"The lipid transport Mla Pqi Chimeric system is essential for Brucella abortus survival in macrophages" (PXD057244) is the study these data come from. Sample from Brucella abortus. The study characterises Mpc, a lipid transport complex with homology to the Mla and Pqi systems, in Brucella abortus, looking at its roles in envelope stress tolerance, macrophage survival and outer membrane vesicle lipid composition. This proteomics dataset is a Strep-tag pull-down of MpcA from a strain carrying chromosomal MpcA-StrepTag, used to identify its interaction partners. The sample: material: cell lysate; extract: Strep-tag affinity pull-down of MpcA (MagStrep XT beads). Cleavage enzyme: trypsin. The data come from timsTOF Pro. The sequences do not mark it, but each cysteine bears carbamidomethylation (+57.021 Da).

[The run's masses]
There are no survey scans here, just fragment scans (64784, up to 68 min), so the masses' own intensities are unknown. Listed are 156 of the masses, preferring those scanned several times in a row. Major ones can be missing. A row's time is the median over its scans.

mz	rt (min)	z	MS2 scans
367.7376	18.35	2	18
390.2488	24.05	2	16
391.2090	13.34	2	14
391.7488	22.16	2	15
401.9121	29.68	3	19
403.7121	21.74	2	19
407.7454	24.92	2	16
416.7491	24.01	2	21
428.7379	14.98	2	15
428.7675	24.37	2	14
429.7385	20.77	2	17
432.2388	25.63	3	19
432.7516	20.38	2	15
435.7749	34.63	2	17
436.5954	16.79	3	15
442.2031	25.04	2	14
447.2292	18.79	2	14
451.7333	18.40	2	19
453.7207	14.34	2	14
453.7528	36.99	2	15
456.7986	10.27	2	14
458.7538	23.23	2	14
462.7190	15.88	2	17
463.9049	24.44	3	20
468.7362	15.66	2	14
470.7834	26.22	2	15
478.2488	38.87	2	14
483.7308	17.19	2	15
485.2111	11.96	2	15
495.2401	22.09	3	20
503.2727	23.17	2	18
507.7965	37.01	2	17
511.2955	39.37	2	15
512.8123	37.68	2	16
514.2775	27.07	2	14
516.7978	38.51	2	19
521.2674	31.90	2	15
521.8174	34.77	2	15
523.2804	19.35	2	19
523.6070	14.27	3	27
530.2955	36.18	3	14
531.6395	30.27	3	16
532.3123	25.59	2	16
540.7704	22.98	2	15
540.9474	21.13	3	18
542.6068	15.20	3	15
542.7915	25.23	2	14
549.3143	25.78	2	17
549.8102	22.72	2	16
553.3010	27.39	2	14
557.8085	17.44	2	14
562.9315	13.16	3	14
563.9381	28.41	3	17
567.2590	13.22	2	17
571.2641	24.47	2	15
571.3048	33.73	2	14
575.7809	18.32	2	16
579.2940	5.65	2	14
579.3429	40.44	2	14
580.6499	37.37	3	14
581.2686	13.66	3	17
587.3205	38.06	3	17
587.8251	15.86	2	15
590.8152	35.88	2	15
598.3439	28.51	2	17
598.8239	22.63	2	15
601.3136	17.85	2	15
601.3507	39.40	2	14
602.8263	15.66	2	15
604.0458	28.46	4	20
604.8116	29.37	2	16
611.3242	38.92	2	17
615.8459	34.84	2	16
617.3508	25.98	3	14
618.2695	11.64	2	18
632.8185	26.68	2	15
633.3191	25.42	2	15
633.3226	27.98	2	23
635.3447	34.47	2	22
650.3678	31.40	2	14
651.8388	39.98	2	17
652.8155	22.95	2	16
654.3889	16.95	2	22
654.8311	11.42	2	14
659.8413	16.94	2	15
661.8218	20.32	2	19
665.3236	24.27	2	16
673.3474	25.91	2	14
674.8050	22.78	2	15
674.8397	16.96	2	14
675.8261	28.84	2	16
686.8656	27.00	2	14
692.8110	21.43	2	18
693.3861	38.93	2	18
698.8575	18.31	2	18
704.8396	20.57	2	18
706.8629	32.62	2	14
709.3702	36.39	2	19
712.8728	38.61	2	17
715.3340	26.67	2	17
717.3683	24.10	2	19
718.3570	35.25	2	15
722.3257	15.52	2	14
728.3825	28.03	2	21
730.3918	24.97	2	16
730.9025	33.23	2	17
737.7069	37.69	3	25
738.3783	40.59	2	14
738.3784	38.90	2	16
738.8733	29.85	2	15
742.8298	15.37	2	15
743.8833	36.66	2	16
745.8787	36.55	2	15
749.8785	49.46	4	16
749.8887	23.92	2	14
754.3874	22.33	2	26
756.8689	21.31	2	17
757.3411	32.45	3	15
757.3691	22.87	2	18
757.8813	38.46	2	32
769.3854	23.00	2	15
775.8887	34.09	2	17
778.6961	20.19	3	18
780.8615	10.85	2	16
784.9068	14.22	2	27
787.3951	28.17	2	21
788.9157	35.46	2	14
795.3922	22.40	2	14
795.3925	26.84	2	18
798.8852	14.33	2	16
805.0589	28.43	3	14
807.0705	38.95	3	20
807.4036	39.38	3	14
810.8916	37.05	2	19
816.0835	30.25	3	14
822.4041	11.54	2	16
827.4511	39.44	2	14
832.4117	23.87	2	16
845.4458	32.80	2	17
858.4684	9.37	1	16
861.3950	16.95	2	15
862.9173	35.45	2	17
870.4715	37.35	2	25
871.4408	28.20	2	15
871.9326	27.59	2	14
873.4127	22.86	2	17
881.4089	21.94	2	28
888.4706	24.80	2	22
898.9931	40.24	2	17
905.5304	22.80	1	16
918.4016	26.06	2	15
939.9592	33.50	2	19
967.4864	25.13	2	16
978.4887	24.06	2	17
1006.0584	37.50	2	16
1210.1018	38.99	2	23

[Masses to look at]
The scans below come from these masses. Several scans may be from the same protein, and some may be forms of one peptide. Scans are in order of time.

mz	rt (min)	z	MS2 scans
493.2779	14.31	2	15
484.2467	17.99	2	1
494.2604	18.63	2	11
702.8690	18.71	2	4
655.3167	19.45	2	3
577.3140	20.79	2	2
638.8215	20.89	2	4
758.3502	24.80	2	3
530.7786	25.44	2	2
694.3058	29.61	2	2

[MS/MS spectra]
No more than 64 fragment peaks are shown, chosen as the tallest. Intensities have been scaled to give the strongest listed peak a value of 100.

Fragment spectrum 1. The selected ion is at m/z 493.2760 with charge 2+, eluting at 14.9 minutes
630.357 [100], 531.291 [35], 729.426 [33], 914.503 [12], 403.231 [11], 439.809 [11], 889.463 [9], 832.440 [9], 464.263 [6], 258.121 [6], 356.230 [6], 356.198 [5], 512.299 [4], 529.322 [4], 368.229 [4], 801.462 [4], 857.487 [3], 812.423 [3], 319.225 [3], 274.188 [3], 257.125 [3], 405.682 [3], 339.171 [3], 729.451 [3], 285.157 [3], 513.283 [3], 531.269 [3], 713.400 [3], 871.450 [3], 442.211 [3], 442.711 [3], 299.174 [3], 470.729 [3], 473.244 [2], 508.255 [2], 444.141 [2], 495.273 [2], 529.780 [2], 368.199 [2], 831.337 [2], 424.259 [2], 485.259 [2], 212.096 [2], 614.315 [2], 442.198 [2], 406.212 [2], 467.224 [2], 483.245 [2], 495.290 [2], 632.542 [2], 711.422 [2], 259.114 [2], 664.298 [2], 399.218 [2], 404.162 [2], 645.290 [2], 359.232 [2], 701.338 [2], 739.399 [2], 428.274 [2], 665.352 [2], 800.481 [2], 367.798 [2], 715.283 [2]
Annotation: 630.36 -> y5, 531.29 -> y4, 729.43 -> y6, 914.50 -> y9, 403.23 -> y3, 356.20 -> b5, 857.49 -> y8, 274.19 -> y2, 257.13 -> b4, 285.16 -> GGAV internal, 513.28 -> y4-18, 711.42 -> y6-18
Call: AGGAVVQEVR
Reliability: 0.99
From: K(+)-insensitive pyrophosphate-energized proton pump (hppA, Q57DX9)

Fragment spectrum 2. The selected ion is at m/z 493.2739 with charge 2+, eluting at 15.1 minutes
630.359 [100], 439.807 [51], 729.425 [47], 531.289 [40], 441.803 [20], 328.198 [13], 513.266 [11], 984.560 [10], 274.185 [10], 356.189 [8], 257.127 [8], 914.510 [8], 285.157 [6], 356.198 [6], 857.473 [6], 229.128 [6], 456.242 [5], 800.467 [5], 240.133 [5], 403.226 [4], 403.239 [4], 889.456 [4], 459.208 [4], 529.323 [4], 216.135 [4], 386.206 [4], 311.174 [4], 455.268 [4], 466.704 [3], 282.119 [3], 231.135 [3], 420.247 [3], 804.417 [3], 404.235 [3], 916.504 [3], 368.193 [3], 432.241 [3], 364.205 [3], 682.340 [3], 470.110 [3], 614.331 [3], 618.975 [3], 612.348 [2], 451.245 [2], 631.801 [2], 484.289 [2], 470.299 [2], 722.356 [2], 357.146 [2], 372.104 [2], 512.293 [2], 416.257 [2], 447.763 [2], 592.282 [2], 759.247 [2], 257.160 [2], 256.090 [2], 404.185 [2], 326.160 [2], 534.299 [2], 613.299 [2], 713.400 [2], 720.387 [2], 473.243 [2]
The same precursor as scan 1 and at about the same time. Shared peaks include that scan's b5, y2, y3, y4, y5, y6, y8 and y9.
Annotation: 630.36 -> y5, 729.43 -> y6, 531.29 -> y4, 328.20 -> a5, 274.19 -> y2, 356.19 -> b5, 257.13 -> b4, 914.51 -> y9, 285.16 -> GGAV internal, 857.47 -> y8, 229.13 -> a4, 800.47 -> y7, 403.23 -> y3, 386.21 -> y3-17, 455.27 -> b6, 420.25 -> y8-18^2, 612.35 -> y5-18, 257.16 -> y2-17
Call: AGGAVVQEVR
Reliability: 0.99
From: K(+)-insensitive pyrophosphate-energized proton pump (hppA, Q57DX9)

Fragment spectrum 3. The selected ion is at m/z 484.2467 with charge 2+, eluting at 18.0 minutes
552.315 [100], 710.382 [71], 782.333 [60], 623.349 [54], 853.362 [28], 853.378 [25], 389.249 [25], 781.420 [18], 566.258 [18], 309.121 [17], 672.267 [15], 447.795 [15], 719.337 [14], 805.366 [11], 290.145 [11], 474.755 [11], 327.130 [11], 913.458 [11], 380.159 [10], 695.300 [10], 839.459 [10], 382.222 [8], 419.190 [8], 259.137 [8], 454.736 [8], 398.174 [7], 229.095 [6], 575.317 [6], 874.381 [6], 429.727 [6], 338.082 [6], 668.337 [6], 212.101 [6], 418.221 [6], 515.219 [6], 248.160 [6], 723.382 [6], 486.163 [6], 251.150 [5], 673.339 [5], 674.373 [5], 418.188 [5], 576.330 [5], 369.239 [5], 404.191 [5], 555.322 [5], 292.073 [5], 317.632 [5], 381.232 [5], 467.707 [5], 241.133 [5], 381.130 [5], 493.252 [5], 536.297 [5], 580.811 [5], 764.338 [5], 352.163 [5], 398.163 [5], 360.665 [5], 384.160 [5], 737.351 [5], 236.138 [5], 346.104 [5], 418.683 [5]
Annotation: 552.32 -> y4, 710.38 -> y6, 623.35 -> y5, 389.25 -> y3, 781.42 -> y7, 327.13 -> b4-18, 259.14 -> y2-17, 398.16 -> b5-18
Call: EGASAYLTR
Reliability: 0.99
From: K(+)-insensitive pyrophosphate-energized proton pump (hppA, Q57DX9)
Probably mixed in: LASEFEDR/2 at m/z 483.73, with 290.15 -> y2, 419.19 -> y3, 566.26 -> y4, 695.30 -> y5, 782.33 -> y6, 853.36 -> y7

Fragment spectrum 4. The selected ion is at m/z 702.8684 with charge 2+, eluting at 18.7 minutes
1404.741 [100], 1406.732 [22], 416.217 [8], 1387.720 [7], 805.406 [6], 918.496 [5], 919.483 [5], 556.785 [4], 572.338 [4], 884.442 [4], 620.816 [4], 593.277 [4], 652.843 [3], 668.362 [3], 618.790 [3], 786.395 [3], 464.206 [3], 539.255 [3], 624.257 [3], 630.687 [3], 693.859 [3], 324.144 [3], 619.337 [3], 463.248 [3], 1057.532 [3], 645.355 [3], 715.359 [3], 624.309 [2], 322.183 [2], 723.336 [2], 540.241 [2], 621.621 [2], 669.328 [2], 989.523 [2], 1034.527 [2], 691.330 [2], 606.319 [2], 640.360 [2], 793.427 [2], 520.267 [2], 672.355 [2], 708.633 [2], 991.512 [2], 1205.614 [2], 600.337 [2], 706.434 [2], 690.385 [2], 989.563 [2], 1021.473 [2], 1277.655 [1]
Annotation: 1404.74 -> parent, 416.22 -> b4, 805.41 -> y8, 918.50 -> y9, 572.34 -> a6, 620.82 -> b13-18^2, 786.40 -> b8, 693.86 -> parent-18^2, 619.34 -> y6, 463.25 -> y4, 715.36 -> b7, 989.52 -> y10, 520.27 -> y5, 672.36 -> y7-18, 1205.61 -> y12, 600.34 -> b6, 690.39 -> y7
Call: KATDALDAVGNTTK
Reliability: 0.99
From: K(+)-insensitive pyrophosphate-energized proton pump (hppA, Q57DX9)

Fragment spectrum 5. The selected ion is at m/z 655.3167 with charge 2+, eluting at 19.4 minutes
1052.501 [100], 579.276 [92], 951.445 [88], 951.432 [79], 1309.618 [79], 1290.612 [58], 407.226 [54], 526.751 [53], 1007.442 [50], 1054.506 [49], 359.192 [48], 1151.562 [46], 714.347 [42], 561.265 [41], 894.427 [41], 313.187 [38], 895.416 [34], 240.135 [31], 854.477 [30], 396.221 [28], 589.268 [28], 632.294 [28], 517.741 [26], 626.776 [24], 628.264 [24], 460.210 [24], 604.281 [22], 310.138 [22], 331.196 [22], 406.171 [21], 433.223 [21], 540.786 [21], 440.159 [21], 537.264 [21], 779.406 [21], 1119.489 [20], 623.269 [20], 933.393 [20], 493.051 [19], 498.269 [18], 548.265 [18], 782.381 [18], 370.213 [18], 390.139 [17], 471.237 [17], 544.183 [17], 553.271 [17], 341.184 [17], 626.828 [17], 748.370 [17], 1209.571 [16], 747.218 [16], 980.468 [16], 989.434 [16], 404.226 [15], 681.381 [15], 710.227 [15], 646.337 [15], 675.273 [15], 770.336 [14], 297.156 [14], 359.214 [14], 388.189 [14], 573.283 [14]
Annotation: 1052.50 -> y10, 579.28 -> y5, 951.45 -> y9, 407.23 -> y3, 526.75 -> y10^2, 359.19 -> b4, 1151.56 -> y11, 561.27 -> y5-18, 894.43 -> y8, 240.14 -> b3-18, 632.29 -> b7, 517.74 -> y10-18^2, 779.41 -> y7, 341.18 -> b4-18
Call: ASVTGDTVGDPYK
Reliability: 0.99
From: K(+)-insensitive pyrophosphate-energized proton pump (hppA, Q57DX9)

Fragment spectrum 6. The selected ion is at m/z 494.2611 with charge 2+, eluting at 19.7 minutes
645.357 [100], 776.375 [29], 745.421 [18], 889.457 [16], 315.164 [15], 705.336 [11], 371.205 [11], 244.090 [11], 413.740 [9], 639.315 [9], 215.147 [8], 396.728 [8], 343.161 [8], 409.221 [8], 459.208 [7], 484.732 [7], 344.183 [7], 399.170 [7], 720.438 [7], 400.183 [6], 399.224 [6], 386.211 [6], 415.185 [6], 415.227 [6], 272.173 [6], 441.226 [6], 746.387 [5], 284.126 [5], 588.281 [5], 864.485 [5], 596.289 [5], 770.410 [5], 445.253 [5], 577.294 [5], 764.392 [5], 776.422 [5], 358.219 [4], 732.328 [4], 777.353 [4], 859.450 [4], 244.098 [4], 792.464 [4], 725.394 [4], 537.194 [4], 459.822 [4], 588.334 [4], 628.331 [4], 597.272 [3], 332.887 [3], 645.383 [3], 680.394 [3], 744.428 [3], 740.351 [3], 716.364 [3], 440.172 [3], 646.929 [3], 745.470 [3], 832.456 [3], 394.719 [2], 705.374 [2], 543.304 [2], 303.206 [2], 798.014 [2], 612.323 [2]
Annotation: 645.36 -> y7, 315.16 -> a4, 244.09 -> b3, 343.16 -> b4, 400.18 -> b5, 859.45 -> y9, 588.33 -> y6, 628.33 -> y7-17, 744.43 -> y8, 303.21 -> y3
Call: GADVGGDLVGK
Reliability: 0.99
From: K(+)-insensitive pyrophosphate-energized proton pump (hppA, Q57DX9)

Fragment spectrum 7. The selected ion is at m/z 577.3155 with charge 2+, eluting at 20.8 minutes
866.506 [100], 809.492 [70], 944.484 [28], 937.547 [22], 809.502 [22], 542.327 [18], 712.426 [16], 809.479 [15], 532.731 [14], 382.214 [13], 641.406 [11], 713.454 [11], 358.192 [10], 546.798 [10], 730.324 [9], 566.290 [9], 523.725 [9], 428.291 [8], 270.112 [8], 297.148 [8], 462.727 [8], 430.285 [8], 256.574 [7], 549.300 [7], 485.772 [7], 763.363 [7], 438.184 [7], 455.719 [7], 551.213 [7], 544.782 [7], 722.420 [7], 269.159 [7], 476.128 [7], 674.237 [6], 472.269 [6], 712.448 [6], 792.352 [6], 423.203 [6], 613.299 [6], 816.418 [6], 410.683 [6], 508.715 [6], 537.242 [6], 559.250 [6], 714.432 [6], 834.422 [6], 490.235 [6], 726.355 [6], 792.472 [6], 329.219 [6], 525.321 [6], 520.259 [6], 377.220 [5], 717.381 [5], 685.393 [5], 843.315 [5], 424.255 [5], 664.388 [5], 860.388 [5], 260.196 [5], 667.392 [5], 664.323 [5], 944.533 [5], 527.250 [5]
Annotation: 866.51 -> y9, 809.49 -> y8, 937.55 -> y10, 542.33 -> y5, 712.43 -> y7, 641.41 -> y6, 428.29 -> y4, 270.11 -> b3-18, 726.36 -> b8, 792.47 -> y8-17, 260.20 -> y2
Call: DTAGPAVNPAIK
Reliability: 0.99
From: K(+)-insensitive pyrophosphate-energized proton pump (hppA, Q57DX9)

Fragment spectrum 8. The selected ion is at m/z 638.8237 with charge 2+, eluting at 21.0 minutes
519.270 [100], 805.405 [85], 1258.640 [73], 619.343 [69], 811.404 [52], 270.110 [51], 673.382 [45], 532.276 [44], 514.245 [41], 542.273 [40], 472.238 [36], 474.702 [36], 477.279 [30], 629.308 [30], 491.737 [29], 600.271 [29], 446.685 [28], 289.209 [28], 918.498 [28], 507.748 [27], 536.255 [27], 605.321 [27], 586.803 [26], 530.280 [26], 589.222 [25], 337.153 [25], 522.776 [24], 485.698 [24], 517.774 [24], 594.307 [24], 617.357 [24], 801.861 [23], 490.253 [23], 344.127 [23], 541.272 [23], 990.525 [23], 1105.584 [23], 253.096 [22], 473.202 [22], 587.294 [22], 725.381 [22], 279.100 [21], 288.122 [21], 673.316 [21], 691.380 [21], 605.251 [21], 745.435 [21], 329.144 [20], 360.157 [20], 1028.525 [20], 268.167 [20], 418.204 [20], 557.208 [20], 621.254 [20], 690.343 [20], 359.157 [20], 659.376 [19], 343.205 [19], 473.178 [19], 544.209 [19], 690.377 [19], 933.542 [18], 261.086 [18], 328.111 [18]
Compared with scan 4, this peptide measures about 128.09 Da lighter. Recurring here: that scan's y6, y7, y8 and y9. Shifted by that mass: that scan's b4 to 288.12 (b3 here), b6 to 472.24 (b5 here).
Annotation: 805.41 -> y8, 619.34 -> y6, 270.11 -> b3-18, 472.24 -> b5, 918.50 -> y9, 594.31 -> y12-18^2, 288.12 -> b3, 359.16 -> b4, 690.38 -> y7
Call: ATDALDAVGNTTK
Reliability: 0.90
From: K(+)-insensitive pyrophosphate-energized proton pump (hppA, Q57DX9)

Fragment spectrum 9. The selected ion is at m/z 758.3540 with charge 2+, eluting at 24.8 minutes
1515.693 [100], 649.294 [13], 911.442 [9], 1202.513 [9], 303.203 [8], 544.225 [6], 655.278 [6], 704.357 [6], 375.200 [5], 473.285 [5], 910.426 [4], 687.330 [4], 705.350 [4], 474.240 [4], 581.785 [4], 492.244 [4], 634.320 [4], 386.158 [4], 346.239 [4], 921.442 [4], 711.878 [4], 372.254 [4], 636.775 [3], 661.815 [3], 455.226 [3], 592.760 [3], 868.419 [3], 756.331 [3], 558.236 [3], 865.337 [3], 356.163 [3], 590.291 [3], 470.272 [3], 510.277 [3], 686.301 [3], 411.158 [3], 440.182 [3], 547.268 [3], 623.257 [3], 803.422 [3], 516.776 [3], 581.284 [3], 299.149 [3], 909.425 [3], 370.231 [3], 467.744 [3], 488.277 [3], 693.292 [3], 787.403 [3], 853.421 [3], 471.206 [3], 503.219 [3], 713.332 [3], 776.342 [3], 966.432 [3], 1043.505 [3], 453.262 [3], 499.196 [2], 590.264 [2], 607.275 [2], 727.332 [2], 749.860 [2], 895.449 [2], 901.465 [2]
Annotation: 1515.69 -> parent, 303.20 -> y3, 687.33 -> y7-18, 705.35 -> y7, 474.24 -> b4-18, 492.24 -> b4, 455.23 -> y9^2, 909.43 -> y9, 607.28 -> b5
Call: KSFEDGFTDADGVK
Reliability: 0.90
From: K(+)-insensitive pyrophosphate-energized proton pump (hppA, Q57DX9)

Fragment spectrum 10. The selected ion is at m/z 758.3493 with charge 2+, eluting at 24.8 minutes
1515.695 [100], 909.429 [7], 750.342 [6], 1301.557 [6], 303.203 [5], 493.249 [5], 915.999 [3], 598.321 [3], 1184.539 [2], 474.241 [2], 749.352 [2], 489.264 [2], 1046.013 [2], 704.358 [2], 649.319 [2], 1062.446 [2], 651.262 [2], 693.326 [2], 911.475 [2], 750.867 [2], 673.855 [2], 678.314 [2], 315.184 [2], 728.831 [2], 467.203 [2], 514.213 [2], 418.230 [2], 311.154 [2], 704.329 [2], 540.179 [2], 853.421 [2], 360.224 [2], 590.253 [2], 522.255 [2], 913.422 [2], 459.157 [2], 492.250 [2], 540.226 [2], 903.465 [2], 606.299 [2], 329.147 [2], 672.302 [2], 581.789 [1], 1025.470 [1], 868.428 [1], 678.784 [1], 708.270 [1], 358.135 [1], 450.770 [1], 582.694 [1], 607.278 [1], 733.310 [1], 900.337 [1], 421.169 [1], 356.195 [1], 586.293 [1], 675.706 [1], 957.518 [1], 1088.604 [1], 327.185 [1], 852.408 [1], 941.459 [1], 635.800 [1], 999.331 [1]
The same precursor as scan 9 and at about the same time. Shared peaks include that scan's b4, b5, y3 and y9.
Annotation: 1515.70 -> parent, 909.43 -> y9, 303.20 -> y3, 474.24 -> b4-18, 749.35 -> parent-18^2, 489.26 -> y5, 514.21 -> b9^2, 418.23 -> y4, 590.25 -> b5-17, 492.25 -> b4, 607.28 -> b5, 586.29 -> y6-18, 852.41 -> y8
Call: KSFEDGFTDADGVK
Reliability: 0.90
From: K(+)-insensitive pyrophosphate-energized proton pump (hppA, Q57DX9)

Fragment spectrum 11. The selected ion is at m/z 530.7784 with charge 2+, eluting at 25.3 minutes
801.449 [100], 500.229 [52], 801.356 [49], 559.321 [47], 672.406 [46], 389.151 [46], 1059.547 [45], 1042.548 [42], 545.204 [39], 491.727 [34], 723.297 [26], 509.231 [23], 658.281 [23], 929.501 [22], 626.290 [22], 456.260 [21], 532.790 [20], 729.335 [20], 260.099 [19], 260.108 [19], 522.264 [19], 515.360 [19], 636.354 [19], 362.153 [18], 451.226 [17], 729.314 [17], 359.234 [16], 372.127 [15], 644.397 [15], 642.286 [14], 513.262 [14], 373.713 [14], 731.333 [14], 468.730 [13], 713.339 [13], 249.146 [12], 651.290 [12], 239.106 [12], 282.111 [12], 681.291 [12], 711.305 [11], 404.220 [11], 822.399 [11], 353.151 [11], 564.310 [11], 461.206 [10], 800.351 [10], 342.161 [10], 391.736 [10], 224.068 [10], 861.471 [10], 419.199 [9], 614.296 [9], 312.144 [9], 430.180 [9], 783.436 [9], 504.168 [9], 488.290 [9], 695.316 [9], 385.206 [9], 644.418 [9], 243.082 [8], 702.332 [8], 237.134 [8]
Annotation: 801.45 -> y7, 559.32 -> y5, 672.41 -> y6, 389.15 -> b3, 929.50 -> y8, 456.26 -> y8-18^2, 260.11 -> b2, 522.26 -> parent-17^2, 359.23 -> y3, 372.13 -> b3-17, 783.44 -> y7-18, 488.29 -> y4, 385.21 -> IAEA internal, 243.08 -> b2-17
Call: MQEIAEAIR
Reliability: 0.99
From: K(+)-insensitive pyrophosphate-energized proton pump (hppA, Q57DX9)
Probably mixed in: DYHELAALK/2 at m/z 530.28, with 515.36 -> y5, 545.20 -> b4, 644.40 -> y6, 658.28 -> b5

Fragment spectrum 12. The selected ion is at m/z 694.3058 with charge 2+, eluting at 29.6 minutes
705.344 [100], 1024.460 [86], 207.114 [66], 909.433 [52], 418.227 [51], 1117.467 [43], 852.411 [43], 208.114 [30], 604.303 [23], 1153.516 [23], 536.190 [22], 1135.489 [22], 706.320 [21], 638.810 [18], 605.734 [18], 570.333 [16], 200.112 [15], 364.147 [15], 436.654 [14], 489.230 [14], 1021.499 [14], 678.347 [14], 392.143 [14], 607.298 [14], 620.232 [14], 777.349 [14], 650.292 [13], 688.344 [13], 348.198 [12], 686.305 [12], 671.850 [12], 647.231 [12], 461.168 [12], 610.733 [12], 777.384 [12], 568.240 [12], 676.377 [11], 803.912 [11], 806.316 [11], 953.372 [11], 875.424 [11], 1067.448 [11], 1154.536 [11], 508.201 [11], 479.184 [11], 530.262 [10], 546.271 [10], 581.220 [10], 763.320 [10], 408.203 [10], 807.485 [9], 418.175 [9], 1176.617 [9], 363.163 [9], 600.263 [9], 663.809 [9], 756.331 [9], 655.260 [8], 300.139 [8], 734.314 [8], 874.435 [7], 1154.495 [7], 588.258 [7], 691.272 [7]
Relative to scan 10, this peptide measures about 128.09 Da lighter. Shared peaks include scan 10's y4, y8 and y9. Moved by the same mass: that scan's b5 to 479.18 (b4 here).
Annotation: 705.34 -> y7, 1024.46 -> y10, 207.11 -> a2, 909.43 -> y9, 418.23 -> y4, 852.41 -> y8, 604.30 -> y6, 1153.52 -> y11, 536.19 -> b5, 1135.49 -> y11-18, 364.15 -> b3, 392.14 -> FED internal, 461.17 -> b4-18, 568.24 -> y11-18^2, 508.20 -> a5, 479.18 -> b4
Call: SFEDGFTDADGVK
Reliability: 0.99
From: K(+)-insensitive pyrophosphate-energized proton pump (hppA, Q57DX9)

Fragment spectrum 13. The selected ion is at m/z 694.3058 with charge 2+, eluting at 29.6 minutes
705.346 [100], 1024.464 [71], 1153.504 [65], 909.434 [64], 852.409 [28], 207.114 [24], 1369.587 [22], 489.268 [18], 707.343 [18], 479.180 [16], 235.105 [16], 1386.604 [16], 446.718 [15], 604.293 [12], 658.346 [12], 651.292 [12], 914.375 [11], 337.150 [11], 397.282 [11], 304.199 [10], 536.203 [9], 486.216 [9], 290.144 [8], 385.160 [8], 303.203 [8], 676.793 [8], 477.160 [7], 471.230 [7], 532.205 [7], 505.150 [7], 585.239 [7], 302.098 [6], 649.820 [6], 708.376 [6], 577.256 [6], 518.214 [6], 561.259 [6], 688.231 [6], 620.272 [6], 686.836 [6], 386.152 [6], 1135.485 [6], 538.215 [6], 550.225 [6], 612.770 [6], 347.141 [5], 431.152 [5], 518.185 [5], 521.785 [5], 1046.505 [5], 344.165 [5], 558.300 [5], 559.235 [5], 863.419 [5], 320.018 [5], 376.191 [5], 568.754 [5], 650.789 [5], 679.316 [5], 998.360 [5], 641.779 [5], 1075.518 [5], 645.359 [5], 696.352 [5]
Same precursor as scan 12 and at about the same time. Recurring here: scan 12's b4, b5, y6, y7, y8, y9, y10 and y11.
Annotation: 705.35 -> y7, 1024.46 -> y10, 1153.50 -> y11, 909.43 -> y9, 852.41 -> y8, 207.11 -> a2, 489.27 -> y5, 479.18 -> b4, 235.11 -> b2, 604.29 -> y6, 536.20 -> b5, 303.20 -> y3, 302.10 -> EDG internal, 577.26 -> y11^2, 1135.49 -> y11-18, 518.19 -> b5-18, 344.17 -> y7-18^2, 650.79 -> y12^2, 641.78 -> y12-18^2
Call: SFEDGFTDADGVK
Reliability: 0.99
From: K(+)-insensitive pyrophosphate-energized proton pump (hppA, Q57DX9)

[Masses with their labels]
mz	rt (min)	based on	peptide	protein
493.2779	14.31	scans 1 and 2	AGGAVVQEVR	hppA
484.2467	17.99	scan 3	EGASAYLTR	hppA
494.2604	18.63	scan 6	GADVGGDLVGK	hppA
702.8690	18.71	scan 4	KATDALDAVGNTTK	hppA
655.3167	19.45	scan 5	ASVTGDTVGDPYK	hppA
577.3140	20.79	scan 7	DTAGPAVNPAIK	hppA
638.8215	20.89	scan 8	ATDALDAVGNTTK	hppA
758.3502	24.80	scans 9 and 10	KSFEDGFTDADGVK	hppA
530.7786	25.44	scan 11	MQEIAEAIR	hppA
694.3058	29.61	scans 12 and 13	SFEDGFTDADGVK	hppA

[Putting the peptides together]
- Scans 1, 2, 3, 4, 5, 6, 7, 8, 9, 10, 11, 12 and 13: 10 peptides of K(+)-insensitive pyrophosphate-energized proton pump (hppA, Q57DX9). These scans cover residues 39-56, 191-201, 458-471, 550-559, 654-667 and 677-701 of its 718 residues.